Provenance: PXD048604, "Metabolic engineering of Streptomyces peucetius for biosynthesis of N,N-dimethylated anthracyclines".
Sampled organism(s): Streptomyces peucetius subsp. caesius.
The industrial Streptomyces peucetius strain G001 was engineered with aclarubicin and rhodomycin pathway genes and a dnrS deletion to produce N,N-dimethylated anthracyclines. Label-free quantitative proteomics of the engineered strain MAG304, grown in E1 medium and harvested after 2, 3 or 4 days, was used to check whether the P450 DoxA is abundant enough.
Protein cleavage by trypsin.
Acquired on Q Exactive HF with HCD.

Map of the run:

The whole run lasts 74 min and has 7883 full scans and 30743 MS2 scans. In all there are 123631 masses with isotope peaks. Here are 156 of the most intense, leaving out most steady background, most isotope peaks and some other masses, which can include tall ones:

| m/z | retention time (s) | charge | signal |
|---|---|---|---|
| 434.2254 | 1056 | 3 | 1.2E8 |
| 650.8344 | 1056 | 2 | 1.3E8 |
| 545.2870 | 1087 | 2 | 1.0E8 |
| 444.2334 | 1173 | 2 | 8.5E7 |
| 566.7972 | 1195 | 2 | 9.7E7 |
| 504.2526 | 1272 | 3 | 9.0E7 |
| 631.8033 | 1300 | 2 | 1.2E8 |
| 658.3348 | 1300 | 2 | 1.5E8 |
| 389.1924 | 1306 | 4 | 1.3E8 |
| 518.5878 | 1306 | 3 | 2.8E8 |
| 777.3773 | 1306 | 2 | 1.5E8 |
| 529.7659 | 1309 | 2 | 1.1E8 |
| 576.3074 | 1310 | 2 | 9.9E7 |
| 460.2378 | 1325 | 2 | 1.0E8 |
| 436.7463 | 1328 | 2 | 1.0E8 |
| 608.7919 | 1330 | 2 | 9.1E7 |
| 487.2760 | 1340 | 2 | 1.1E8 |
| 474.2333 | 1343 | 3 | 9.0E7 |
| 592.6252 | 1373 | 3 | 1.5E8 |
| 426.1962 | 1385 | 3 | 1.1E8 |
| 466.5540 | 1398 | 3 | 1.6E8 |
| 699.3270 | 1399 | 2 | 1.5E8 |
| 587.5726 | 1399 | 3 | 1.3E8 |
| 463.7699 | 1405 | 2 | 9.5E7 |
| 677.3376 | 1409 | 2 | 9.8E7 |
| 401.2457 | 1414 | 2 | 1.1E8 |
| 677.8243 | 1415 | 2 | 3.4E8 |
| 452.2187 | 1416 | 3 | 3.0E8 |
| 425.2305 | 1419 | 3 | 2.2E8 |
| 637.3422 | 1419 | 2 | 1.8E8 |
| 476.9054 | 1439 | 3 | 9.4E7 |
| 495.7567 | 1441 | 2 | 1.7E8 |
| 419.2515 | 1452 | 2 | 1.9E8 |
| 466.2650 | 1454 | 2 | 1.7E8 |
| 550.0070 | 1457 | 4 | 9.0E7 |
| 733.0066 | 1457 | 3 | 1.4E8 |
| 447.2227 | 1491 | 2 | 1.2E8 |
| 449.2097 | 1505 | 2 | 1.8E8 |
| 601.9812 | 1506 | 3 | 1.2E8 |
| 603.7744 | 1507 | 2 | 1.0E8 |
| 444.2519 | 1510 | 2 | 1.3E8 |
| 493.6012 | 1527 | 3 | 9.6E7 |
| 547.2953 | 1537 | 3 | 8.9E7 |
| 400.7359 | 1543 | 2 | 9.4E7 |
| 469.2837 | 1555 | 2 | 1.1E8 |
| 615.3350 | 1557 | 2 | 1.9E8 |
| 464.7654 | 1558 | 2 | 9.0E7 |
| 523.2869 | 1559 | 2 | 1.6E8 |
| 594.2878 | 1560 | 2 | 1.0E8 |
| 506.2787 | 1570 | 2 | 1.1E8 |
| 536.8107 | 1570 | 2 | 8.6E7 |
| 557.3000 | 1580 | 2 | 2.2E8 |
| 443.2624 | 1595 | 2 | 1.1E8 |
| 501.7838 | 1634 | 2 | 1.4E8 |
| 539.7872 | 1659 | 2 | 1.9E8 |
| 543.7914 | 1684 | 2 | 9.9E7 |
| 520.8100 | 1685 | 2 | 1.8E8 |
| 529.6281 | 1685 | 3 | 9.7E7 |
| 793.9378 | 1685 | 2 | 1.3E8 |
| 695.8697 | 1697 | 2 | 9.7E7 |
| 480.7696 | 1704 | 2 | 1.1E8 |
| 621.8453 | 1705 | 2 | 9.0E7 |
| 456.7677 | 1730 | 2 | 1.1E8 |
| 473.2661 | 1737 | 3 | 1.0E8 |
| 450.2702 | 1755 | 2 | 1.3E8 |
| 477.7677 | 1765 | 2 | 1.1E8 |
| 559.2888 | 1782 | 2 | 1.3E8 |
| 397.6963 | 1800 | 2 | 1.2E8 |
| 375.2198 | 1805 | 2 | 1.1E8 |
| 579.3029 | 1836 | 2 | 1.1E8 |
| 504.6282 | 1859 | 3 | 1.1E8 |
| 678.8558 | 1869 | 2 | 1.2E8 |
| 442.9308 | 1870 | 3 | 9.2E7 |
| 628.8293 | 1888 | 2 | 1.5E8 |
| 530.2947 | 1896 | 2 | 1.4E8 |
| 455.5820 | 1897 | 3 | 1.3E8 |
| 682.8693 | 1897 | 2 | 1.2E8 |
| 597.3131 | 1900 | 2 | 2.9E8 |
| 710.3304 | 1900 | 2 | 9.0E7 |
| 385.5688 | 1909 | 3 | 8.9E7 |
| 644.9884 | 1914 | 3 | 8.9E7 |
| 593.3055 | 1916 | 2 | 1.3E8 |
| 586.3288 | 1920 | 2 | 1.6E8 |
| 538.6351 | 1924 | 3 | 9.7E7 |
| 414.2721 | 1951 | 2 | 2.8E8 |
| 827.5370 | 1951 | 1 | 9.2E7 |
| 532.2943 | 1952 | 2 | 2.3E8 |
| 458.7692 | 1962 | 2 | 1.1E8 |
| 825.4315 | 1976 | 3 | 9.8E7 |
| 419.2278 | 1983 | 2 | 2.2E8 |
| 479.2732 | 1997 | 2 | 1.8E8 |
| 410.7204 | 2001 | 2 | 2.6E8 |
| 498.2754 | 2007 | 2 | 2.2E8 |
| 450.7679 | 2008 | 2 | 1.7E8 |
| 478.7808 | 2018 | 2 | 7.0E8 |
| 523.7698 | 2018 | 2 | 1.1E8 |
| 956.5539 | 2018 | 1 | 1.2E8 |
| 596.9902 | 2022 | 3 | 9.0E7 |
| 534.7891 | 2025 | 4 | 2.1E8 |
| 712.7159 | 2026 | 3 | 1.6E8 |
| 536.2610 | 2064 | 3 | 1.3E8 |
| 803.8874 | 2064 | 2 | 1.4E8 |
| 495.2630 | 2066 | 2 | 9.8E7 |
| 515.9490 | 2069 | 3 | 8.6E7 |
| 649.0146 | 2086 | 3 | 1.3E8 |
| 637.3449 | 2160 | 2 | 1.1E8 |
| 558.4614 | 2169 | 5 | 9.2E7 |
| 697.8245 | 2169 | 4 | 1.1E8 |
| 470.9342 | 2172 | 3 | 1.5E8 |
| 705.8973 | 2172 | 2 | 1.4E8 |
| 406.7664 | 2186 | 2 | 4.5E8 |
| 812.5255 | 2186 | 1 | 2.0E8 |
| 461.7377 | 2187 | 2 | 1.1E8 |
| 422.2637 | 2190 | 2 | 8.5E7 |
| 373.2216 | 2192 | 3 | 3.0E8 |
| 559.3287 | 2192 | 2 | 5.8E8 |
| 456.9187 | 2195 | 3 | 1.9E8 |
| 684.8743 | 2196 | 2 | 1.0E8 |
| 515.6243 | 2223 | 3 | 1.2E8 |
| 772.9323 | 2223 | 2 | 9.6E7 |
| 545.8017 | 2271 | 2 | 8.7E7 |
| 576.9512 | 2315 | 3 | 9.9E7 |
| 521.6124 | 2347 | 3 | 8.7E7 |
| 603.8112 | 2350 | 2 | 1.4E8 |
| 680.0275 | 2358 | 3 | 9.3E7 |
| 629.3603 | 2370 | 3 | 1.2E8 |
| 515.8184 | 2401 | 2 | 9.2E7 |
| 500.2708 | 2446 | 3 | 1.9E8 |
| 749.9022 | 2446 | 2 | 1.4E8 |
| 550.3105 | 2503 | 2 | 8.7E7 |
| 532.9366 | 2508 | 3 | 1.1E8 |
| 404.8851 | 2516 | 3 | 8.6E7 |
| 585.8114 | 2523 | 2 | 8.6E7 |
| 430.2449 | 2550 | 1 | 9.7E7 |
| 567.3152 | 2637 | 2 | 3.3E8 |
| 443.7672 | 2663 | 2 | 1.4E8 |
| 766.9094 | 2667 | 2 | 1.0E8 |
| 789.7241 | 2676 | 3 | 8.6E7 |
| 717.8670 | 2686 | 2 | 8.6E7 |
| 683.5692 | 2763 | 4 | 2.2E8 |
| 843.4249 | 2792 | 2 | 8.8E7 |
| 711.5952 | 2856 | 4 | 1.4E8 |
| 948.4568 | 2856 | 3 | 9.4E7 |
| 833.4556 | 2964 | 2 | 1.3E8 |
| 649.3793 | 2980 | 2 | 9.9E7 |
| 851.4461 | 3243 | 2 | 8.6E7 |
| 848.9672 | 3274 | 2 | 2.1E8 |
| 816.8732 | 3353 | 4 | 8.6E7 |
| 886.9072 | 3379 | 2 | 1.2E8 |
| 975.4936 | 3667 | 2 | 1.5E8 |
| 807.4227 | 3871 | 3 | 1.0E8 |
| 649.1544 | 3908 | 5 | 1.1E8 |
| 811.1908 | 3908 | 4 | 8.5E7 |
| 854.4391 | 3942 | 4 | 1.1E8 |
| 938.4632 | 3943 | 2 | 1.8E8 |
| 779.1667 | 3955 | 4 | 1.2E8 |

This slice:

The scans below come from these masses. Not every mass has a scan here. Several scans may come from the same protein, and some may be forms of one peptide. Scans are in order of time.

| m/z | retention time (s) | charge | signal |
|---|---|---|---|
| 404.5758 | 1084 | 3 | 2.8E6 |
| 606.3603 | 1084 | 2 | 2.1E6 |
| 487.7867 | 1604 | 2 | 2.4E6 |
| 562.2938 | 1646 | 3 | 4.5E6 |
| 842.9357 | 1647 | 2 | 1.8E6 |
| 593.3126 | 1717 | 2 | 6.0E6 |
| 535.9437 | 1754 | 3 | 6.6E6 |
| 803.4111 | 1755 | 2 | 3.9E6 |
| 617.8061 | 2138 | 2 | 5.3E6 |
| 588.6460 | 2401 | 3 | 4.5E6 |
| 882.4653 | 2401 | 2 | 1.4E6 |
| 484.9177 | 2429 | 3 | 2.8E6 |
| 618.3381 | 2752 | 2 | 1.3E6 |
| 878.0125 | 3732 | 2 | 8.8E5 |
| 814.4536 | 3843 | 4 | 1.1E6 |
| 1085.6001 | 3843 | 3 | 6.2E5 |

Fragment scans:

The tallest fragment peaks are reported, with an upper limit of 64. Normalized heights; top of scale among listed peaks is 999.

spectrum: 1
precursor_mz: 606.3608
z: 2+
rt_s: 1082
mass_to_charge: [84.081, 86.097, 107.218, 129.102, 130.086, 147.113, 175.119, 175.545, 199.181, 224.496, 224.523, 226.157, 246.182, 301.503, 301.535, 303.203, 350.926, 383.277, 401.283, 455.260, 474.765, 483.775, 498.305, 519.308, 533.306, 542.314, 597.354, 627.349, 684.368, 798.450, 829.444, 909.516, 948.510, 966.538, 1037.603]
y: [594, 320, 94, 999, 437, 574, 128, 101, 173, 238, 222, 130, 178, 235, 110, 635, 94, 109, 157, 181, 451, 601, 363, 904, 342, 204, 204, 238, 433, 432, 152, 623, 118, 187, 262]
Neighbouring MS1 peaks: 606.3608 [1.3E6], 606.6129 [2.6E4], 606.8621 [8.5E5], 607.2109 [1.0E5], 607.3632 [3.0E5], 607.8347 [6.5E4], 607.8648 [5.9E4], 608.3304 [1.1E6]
Assignment: IIRDEGPKGVK (confidence 99%)
Protein: Nucleotide-binding protein OGH68_21505 (OGH68_21505, A0ABY6I9V0)
Peak annotations: 129.102 y1-H2O, 303.203 y3, 909.516 b8, 483.775 b9 2+, 84.081 K-NH3 immonium, 147.113 y1, 474.765 b9-H2O 2+, 130.086 y1-NH3, 684.368 b6, 498.305 b4, 533.306 b10 2+, 86.097 L/I immonium, 627.349 b5, 597.354 precursor-H2O 2+, 966.538 b9, 455.260 b8 2+, 246.182 y2, 199.181 a2, 829.444 y8, 226.157 internal-PK, 383.277 b3

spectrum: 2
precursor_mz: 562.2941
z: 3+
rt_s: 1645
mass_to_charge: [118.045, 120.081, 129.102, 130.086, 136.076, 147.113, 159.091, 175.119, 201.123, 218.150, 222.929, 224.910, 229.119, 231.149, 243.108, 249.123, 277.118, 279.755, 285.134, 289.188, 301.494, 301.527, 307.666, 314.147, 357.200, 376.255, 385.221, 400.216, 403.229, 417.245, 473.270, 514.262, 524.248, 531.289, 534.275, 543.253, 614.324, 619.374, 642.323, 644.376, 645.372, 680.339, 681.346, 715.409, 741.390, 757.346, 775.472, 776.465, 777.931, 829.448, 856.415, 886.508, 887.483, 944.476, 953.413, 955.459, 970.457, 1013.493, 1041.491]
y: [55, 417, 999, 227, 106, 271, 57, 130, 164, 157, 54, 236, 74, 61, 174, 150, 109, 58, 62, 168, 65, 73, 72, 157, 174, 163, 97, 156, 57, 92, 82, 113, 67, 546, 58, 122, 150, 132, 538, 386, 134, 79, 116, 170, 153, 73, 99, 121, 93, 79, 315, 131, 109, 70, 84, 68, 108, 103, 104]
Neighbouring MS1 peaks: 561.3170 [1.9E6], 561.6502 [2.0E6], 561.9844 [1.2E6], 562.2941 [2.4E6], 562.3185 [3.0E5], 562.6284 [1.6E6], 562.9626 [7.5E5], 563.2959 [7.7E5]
Assignment: VERQEVDNALNQAAK (confidence 99%)
Protein: Nucleotide-binding protein OGH68_21505 (OGH68_21505, A0ABY6I9V0)
Peak annotations: 129.102 y1-H2O, 531.289 y5, 642.323 b5, 644.376 y6, 856.415 b7, 147.113 y1, 130.086 y1-NH3, 243.108 internal-NQ, 715.409 y7, 289.188 y3, 201.123 a2, 314.147 internal-NQA, 218.150 y2, 400.216 y4-NH3, 741.390 b6, 614.324 a5, 543.253 internal-ERQE, 514.262 y5-NH3, 970.457 b8, 1041.491 b9, 385.221 b3, 417.245 y4, 829.448 y8, 229.119 b2, 944.476 y9

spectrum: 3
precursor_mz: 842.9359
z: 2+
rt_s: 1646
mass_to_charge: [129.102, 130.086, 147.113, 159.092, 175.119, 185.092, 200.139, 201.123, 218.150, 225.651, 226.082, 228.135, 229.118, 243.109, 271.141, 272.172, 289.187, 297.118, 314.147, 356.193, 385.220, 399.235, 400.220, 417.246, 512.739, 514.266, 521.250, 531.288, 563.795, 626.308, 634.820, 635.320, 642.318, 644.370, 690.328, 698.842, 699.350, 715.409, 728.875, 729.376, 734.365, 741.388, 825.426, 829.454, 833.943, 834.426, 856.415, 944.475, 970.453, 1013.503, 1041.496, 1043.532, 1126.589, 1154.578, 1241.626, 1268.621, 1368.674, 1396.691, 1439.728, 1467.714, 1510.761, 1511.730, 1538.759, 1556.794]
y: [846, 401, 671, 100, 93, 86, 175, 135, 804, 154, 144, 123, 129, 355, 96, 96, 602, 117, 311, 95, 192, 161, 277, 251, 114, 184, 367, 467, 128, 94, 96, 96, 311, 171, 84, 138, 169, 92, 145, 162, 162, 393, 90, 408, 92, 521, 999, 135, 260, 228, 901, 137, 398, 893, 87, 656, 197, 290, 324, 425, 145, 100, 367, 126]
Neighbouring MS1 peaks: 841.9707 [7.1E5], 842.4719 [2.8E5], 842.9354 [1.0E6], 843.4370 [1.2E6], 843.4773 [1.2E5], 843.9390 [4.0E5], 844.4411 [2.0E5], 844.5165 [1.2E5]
The same neutral mass as scan 2, in a different charge state and at about the same time. Shared peaks include scan 2's y2, y3, y4, y5, y6, y7, y8 and y9.
Assignment: VERQEVDNALNQAAK (confidence 99%)
Protein: Nucleotide-binding protein OGH68_21505 (OGH68_21505, A0ABY6I9V0)
Peak annotations: 856.415 b7, 1041.496 b9, 1154.578 b10, 129.102 y1-H2O, 218.150 y2, 147.113 y1, 1268.621 b11, 289.187 y3, 834.426 precursor-NH3 2+, 531.288 y5, 1467.714 b13, 829.454 y8, 130.086 y1-NH3, 1126.589 a10, 741.388 b6, 521.250 b9 2+, 1538.759 b14, 243.109 internal-NQ, 1439.728 y13-NH3, 642.318 b5, 314.147 internal-NQA, 1396.691 b12, 400.220 y4-NH3, 970.453 b8, 417.246 y4, 1013.503 a9, 385.220 b3, 514.266 y5-NH3, 200.139 y2-H2O, 644.370 y6, 699.350 b12 2+ 13C, 734.365 b13 2+, 729.376 y13 2+ 13C, 399.235 y4-H2O, 1510.761 a14, 728.875 y13 2+, 698.842 b12 2+, 201.123 a2, 944.475 y9, 229.118 b2, 228.135 internal-LN, 512.739 b9-NH3 2+, 271.141 internal-QAA, 635.320 b11 2+ 13C, 634.820 b11 2+, 356.193 internal-LNQ, 626.308 b11-NH3 2+, 715.409 y7, 690.328 b12-NH3 2+

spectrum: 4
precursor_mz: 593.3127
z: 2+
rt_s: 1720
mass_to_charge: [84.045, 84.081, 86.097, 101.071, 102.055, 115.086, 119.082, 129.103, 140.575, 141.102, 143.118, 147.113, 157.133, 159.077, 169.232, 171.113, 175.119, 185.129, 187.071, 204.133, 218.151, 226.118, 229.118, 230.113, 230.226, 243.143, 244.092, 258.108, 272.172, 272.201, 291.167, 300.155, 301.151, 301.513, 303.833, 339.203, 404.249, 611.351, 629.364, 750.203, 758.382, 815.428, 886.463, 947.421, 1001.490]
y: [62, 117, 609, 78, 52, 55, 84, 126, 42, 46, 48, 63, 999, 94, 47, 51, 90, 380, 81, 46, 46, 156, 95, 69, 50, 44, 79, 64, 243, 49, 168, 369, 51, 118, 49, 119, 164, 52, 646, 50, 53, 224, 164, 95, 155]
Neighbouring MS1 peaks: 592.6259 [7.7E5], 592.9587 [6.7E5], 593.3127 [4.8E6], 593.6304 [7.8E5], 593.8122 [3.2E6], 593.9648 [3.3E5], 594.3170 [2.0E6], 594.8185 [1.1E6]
Assignment: ALDAGEPQISGK (confidence 70%); alternatively ALDAGEPQLSGK (confidence 25%)
Mass alone cannot separate the I and L versions.
Protein: Nucleotide-binding protein OGH68_21505 (OGH68_21505, A0ABY6I9V0)
Peak annotations, assuming the first: 157.133 a2, 629.364 y6, 86.097 L/I immonium, 185.129 b2, 300.155 b3, 815.428 y8, 291.167 y3, 404.249 y4, 886.463 y9, 226.118 internal-PQ, 1001.490 y10, 129.103 y1-H2O, 339.203 internal-PQI, 84.081 K-NH3 immonium, 229.118 internal-LD, 159.077 internal-DA-CO, 187.071 internal-DA, 244.092 internal-DAG, 101.071 Q immonium, 258.108 internal-AGE, 147.113 y1, 84.045 E-H2O immonium, 102.055 E immonium, 611.351 y6-H2O, 204.133 y2

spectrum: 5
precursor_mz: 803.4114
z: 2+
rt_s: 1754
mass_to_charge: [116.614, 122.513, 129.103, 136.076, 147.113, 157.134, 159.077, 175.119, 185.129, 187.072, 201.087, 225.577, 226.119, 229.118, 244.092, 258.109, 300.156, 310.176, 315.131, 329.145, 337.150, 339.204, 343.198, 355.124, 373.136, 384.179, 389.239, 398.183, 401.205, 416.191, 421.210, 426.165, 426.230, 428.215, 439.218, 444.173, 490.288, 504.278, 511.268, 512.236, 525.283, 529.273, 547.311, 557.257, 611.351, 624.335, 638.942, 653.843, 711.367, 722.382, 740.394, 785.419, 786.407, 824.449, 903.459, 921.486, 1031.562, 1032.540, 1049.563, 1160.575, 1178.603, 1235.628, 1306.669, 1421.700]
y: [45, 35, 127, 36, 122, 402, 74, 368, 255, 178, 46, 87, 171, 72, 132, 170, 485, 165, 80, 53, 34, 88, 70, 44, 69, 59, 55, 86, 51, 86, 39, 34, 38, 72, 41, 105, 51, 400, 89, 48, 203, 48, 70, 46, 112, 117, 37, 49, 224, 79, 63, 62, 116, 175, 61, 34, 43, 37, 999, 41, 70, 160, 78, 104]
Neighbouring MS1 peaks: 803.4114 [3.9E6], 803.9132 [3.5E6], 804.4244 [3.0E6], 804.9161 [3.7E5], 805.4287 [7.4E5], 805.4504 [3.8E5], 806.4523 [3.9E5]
Assignment: ALDAGEPQISGKEYK (confidence 70%); alternatively ALDAGEPQLSGKEYK (confidence 25%)
Mass alone cannot separate the I and L versions.
Protein: Nucleotide-binding protein OGH68_21505 (OGH68_21505, A0ABY6I9V0)
Peak annotations, assuming the first: 1049.563 y9, 300.156 b3, 157.134 a2, 185.129 b2, 711.367 y6, 525.283 y9 2+, 187.072 internal-DA, 824.449 y7, 226.119 internal-PQ, 258.109 internal-AGE, 310.176 y2, 1235.628 y11, 244.092 internal-DAG, 129.103 y1-H2O, 147.113 y1, 624.335 y5, 611.351 internal-PQISGK, 1421.700 y13, 339.204 internal-PQI, 1306.669 y12, 159.077 internal-DA-CO, 229.118 internal-LD, 428.215 b5, 1178.603 y10, 373.136 internal-DAGE, 653.843 y12 2+, 557.257 b6, 1031.562 y9-H2O, 439.218 y3, 421.210 y3-H2O, 1032.540 y9-NH3, 136.076 Y immonium

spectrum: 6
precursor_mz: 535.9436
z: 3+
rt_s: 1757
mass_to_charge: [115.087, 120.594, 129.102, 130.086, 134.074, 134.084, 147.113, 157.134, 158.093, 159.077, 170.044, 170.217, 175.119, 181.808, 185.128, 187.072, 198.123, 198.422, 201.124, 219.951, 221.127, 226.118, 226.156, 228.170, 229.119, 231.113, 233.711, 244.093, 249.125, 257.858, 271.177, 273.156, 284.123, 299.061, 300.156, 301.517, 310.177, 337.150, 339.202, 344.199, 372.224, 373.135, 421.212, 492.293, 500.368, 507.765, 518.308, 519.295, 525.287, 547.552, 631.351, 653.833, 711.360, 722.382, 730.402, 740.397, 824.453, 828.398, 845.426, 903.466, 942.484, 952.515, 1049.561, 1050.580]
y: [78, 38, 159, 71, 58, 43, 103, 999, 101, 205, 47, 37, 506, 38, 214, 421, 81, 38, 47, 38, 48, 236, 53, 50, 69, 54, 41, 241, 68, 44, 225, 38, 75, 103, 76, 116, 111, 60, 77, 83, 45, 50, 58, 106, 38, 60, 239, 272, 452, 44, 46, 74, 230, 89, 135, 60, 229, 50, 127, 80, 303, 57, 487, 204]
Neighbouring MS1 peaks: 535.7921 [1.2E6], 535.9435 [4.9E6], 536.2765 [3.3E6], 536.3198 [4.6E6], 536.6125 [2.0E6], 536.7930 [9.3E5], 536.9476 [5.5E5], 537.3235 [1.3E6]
Assignment: ALDAGEPQISGKEYK (confidence 70%); alternatively ALDAGEPQLSGKEYK (confidence 25%)
Mass alone cannot separate the I and L versions.
Protein: Nucleotide-binding protein OGH68_21505 (OGH68_21505, A0ABY6I9V0)
Peak annotations, assuming the first: 157.134 a2, 1049.561 y9, 525.287 y9 2+, 244.093 internal-DAG, 711.360 y6, 824.453 y7, 185.128 b2, 129.102 y1-H2O, 310.177 y2, 147.113 y1, 339.202 internal-PQI, 300.156 b3, 284.123 internal-GEP, 653.833 y12 2+, 130.086 y1-NH3, 421.212 y3-H2O, 952.515 y8, 373.135 internal-DAGE, 273.156 internal-SGK

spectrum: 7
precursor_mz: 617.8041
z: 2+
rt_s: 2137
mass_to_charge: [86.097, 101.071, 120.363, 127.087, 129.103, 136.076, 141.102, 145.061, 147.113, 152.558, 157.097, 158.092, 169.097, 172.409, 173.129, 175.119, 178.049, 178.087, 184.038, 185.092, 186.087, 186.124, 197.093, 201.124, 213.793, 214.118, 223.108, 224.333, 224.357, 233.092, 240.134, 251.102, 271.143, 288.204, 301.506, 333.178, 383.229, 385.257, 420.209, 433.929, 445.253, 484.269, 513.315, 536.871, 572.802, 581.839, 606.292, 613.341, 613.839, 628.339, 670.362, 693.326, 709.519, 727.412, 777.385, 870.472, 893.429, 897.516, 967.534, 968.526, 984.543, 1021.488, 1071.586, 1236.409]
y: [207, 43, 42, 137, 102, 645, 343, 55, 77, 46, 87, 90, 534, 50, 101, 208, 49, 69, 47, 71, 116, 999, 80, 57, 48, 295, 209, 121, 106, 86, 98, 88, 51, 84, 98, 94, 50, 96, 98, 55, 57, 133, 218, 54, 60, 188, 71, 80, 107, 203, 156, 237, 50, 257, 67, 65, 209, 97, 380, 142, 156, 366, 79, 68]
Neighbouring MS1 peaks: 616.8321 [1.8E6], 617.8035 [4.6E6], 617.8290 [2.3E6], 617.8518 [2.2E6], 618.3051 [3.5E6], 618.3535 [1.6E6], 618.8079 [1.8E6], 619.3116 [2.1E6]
Assignment: NVGASISWSGEK (confidence 90%)
Protein: Nucleotide-binding protein OGH68_21505 (OGH68_21505, A0ABY6I9V0)
Peak annotations: 186.124 a2, 1021.488 y10, 214.118 b2, 693.326 y6, 893.429 y8, 86.097 L/I immonium, 129.103 y1-H2O, 420.209 y4, 333.178 y3, 197.093 b2-NH3, 147.113 y1, 606.292 y5, 271.143 b3
Probably mixed in: YSSGLVDQPLR, charge 2, m/z 617.83; its peaks: 175.119 y1, 251.102 b2, 288.204 y2, 385.257 y3, 513.315 y4, 628.339 y5, 727.412 y6, 897.516 y8, 984.543 y9, 1071.586 y10

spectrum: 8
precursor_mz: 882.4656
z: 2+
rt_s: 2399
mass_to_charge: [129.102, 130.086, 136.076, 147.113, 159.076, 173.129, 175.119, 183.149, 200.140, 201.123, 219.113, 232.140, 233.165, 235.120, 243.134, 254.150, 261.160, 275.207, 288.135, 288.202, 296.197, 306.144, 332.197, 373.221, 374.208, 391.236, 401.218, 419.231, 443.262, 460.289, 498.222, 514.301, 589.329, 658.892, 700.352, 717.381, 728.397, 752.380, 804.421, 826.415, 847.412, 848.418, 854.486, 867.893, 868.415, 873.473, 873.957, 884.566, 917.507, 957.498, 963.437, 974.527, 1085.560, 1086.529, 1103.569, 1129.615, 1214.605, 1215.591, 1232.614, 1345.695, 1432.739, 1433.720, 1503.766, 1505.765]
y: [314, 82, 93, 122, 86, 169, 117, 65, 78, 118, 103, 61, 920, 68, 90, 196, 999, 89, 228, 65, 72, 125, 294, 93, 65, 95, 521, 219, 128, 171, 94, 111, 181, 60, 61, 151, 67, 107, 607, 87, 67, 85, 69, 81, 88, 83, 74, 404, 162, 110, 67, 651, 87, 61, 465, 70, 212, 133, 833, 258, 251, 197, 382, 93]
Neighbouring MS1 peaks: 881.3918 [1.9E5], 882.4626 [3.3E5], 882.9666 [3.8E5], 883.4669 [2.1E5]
Assignment: IFASIEEGISQENAKK (confidence 99%)
Protein: Nucleotide-binding protein OGH68_21505 (OGH68_21505, A0ABY6I9V0)
Peak annotations: 261.160 b2, 233.165 a2, 1232.614 y11, 974.527 y9, 804.421 y7, 401.218 b4-H2O, 1103.569 y10, 1503.766 y14, 129.102 y1-H2O, 332.197 b3, 1345.695 y12, 1432.739 y13, 288.135 internal-FAS-H2O, 419.231 b4, 1214.605 y11-H2O, 589.329 y5, 460.289 y4, 173.129 internal-SI-CO, 917.507 y8, 717.381 y6, 1215.591 y11-NH3, 443.262 y4-NH3, 306.144 internal-FAS, 147.113 y1, 201.123 internal-SI, 514.301 b5-H2O, 957.498 y9-NH3, 752.380 y14 2+, 219.113 internal-FA, 391.236 a4, 243.134 internal-IE, 275.207 y2, 1085.560 y10-H2O, 159.076 internal-AS, 130.086 y1-NH3, 200.140 internal-AK, 873.957 precursor-NH3 2+, 847.412 b8, 1086.529 y10-NH3, 700.352 y6-NH3

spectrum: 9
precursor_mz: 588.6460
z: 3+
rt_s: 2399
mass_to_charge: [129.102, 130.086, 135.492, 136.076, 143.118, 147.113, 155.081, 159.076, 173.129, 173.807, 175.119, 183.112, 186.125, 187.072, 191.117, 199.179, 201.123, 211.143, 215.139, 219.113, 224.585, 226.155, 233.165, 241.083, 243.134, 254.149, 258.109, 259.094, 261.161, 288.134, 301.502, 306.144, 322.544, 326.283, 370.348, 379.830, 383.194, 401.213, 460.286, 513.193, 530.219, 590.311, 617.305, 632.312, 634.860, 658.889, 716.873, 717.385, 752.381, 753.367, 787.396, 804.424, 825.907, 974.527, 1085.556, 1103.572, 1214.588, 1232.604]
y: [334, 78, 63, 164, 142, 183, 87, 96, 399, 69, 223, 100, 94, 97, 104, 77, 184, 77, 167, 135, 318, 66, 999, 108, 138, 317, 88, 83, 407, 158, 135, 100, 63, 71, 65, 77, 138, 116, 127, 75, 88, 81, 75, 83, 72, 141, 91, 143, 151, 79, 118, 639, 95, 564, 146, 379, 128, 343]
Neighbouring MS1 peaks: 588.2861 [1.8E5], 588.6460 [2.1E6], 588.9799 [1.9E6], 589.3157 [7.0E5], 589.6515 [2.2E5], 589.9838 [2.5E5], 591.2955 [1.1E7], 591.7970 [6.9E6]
The same neutral mass as scan 8, at another charge and at about the same time. The peaks in common include that scan's y1, y4, y6, y7, y9, y10, y11 and y14 2+.
Assignment: IFASIEEGISQENAKK (confidence 99%)
Protein: Nucleotide-binding protein OGH68_21505 (OGH68_21505, A0ABY6I9V0)
Peak annotations: 233.165 a2, 804.424 y7, 974.527 y9, 261.161 b2, 173.129 internal-SI-CO, 1103.572 y10, 1232.604 y11, 129.102 y1-H2O, 201.123 internal-SI, 147.113 y1, 215.139 internal-IE-CO, 288.134 internal-FAS-H2O, 752.381 y14 2+, 1085.556 y10-H2O, 717.385 y6, 243.134 internal-IE, 219.113 internal-FA, 1214.588 y11-H2O, 460.286 y4, 787.396 y7-NH3, 401.213 b4-H2O, 241.083 internal-EE-H2O, 191.117 internal-FA-CO, 306.144 internal-FAS, 183.112 internal-SI-H2O, 187.072 internal-EG, 159.076 internal-AS, 825.907 y15 2+, 716.873 y13 2+, 258.109 internal-QE, 259.094 internal-EE, 130.086 y1-NH3

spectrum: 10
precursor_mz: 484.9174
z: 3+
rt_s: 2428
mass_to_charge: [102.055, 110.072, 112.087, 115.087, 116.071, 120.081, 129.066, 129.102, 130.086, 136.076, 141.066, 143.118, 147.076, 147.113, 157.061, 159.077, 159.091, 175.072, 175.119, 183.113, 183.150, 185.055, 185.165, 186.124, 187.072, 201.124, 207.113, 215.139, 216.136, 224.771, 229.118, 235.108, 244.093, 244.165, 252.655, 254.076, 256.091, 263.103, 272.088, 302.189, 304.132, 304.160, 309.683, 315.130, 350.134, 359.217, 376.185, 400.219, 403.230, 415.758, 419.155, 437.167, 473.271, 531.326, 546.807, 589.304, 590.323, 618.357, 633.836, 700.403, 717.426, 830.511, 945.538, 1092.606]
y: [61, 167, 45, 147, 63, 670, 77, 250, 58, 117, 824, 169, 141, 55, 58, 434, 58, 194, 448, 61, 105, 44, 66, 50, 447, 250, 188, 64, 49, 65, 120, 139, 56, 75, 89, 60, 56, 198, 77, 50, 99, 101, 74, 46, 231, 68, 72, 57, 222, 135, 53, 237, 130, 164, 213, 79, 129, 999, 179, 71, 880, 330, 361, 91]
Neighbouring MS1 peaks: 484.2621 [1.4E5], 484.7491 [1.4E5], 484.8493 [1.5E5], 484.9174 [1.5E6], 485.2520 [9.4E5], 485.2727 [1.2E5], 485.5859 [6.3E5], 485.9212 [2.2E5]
Assignment: ADSSFDIVSKVER (confidence 99%)
Protein: Nucleotide-binding protein OGH68_21505 (OGH68_21505, A0ABY6I9V0)
Peak annotations: 618.357 y5, 717.426 y6, 120.081 F immonium, 175.119 y1, 187.072 b2, 159.077 a2, 945.538 y8, 830.511 y7, 201.124 internal-DI-CO, 437.167 internal-DSSF, 350.134 internal-SFD, 403.230 y3, 546.807 y9 2+, 263.103 internal-FD, 175.072 internal-SS, 207.113 internal-SF-CO, 633.836 y11 2+, 531.326 y4, 147.076 internal-SS-CO, 235.108 internal-SF, 415.758 y7 2+, 473.271 y8 2+, 590.323 y10 2+, 229.118 internal-DI, 304.160 y2, 1092.606 y9, 309.683 y5 2+, 376.185 internal-FDI, 700.403 y6-NH3, 359.217 y6 2+, 102.055 E immonium, 157.061 internal-SS-H2O, 256.091 b3-H2O, 216.136 internal-SK, 112.087 R-NH3 immonium

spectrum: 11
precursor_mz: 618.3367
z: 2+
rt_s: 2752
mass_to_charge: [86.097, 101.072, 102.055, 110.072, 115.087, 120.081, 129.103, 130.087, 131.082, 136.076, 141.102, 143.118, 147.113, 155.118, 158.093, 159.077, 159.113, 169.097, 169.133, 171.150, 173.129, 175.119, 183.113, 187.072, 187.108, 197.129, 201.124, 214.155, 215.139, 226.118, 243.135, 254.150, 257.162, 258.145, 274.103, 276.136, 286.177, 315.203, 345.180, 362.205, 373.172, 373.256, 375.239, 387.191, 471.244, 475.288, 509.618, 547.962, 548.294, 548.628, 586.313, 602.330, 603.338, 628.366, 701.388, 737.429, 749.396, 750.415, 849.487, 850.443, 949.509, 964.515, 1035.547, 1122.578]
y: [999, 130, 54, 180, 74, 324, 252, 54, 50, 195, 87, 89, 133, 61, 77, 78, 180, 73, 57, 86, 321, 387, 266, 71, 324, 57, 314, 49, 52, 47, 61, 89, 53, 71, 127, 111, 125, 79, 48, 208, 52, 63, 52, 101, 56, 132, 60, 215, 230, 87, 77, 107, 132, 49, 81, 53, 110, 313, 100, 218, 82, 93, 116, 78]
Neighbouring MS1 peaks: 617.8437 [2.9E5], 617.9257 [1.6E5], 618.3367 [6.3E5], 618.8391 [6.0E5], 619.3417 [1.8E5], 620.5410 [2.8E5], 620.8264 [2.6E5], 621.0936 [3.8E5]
Assignment: LSADVFQLSQK (confidence 99%)
Peak annotations: 86.097 L/I immonium, 120.081 F immonium, 173.129 a2, 201.124 b2, 750.415 y6, 183.113 b2-H2O, 129.103 y1-H2O, 362.205 y3, 147.113 y1, 475.288 y4, 101.072 Q immonium, 274.103 internal-SAD, 1035.547 y9, 276.136 internal-FQ, 387.191 b4, 849.487 y7, 964.515 y8, 254.150 b3-H2O, 1122.578 y10, 159.077 internal-SA, 187.072 internal-AD, 258.145 y2-NH3, 130.087 y1-NH3, 257.162 y2-H2O, 373.172 internal-SADV, 131.082 internal-SA-CO, 345.180 y3-NH3
Probably mixed in: SVVVTFGGDVVR, charge 2, m/z 617.84; its peaks: 175.119 y1, 187.108 b2, 286.177 b3, 373.256 y3, 602.330 y6, 749.396 y7, 850.443 y8, 949.509 y9

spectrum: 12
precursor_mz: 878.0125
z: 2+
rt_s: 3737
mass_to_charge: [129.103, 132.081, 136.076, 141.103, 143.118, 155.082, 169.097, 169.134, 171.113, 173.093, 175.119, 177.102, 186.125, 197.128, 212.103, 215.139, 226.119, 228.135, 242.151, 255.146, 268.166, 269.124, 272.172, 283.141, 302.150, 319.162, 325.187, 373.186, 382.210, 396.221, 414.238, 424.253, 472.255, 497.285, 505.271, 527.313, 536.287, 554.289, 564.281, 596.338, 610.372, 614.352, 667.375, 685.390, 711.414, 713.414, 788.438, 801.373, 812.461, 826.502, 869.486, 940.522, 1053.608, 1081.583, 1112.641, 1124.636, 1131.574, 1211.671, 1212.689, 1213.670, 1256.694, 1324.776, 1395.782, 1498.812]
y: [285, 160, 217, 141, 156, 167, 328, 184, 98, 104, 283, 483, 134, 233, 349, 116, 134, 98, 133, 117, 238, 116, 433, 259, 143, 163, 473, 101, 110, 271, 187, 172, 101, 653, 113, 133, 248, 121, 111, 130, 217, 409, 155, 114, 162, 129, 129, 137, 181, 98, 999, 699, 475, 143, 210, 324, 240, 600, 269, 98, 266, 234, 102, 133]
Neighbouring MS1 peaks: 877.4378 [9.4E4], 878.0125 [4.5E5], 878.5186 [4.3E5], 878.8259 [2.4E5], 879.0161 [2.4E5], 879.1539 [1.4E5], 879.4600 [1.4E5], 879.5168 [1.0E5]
Assignment: unidentified

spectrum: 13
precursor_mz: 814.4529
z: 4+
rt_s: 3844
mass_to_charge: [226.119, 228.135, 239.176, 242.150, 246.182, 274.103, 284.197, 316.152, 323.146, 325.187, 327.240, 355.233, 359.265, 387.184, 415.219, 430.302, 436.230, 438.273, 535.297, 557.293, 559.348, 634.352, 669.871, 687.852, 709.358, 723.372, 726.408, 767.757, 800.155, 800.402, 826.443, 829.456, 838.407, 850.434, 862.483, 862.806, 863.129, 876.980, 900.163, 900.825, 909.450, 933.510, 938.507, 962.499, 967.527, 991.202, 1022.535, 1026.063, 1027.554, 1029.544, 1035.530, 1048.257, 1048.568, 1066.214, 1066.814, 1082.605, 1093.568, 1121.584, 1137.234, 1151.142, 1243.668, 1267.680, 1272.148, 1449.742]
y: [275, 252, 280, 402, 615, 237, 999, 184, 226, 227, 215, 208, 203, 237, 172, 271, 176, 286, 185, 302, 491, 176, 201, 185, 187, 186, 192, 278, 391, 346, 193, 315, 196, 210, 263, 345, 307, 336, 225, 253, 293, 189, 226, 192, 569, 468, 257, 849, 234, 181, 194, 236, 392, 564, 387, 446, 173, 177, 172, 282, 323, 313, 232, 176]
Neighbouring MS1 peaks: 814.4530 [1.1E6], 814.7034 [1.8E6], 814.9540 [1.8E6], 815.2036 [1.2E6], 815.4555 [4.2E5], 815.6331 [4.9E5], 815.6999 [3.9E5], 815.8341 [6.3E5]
Assignment: LGLASDLVGQHLGQLTAELAPSRGPVDEALVK (confidence 99%)
Peak annotations: 284.197 b3, 1026.063 y20 2+, 246.182 y2, 967.527 y28 3+, 559.348 y5, 991.202 y29 3+, 1082.605 y21 2+, 242.150 internal-QL, 876.980 y17 2+, 1243.668 y24 2+, 829.456 y24 3+, 1267.680 y12, 557.293 b6, 1151.142 y22 2+, 767.757 y22 3+, 430.302 y4, 862.483 y25 3+, 274.103 internal-ASD, 387.184 internal-LASD, 938.507 y27 3+, 323.146 internal-GQH, 900.163 y26 3+, 327.240 a4, 355.233 b4, 359.265 y3, 669.871 y13 2+, 826.443 y16 2+, 726.408 y14 2+, 933.510 y18 2+, 316.152 internal-SDL, 436.230 internal-GQHL, 634.352 y12 2+, 415.219 internal-SDLV

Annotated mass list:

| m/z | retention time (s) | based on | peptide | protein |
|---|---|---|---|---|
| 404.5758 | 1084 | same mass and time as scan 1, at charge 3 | IIRDEGPKGVK | Nucleotide-binding protein OGH68_21505 (A0ABY6I9V0) |
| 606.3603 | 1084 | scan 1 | IIRDEGPKGVK | Nucleotide-binding protein OGH68_21505 (A0ABY6I9V0) |
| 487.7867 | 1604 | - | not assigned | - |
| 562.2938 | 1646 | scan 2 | VERQEVDNALNQAAK | Nucleotide-binding protein OGH68_21505 (A0ABY6I9V0) |
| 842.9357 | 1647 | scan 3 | VERQEVDNALNQAAK | Nucleotide-binding protein OGH68_21505 (A0ABY6I9V0) |
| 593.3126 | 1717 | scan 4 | ALDAGEPQISGK (I or L uncertain) | Nucleotide-binding protein OGH68_21505 (A0ABY6I9V0) |
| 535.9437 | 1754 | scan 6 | ALDAGEPQISGKEYK (I or L uncertain) | Nucleotide-binding protein OGH68_21505 (A0ABY6I9V0) |
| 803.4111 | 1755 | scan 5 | ALDAGEPQISGKEYK (I or L uncertain) | Nucleotide-binding protein OGH68_21505 (A0ABY6I9V0) |
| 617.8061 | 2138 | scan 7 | NVGASISWSGEK | Nucleotide-binding protein OGH68_21505 (A0ABY6I9V0) |
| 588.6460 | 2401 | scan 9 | IFASIEEGISQENAKK | Nucleotide-binding protein OGH68_21505 (A0ABY6I9V0) |
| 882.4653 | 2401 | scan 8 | IFASIEEGISQENAKK | Nucleotide-binding protein OGH68_21505 (A0ABY6I9V0) |
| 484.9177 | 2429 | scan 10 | ADSSFDIVSKVER | Nucleotide-binding protein OGH68_21505 (A0ABY6I9V0) |
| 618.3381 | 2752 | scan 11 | LSADVFQLSQK | - |
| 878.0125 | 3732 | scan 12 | not assigned | - |
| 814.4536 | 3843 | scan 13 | LGLASDLVGQHLGQLTAELAPSRGPVDEALVK | - |
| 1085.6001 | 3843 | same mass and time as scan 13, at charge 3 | LGLASDLVGQHLGQLTAELAPSRGPVDEALVK | - |

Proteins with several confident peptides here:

- Scans 1, 2, 3, 4, 5, 6, 7, 8, 9 and 10: 7 peptides of Nucleotide-binding protein OGH68_21505 (OGH68_21505, A0ABY6I9V0). These scans cover residues 2-26, 36-47, 78-108 and 112-122 of its 162 residues.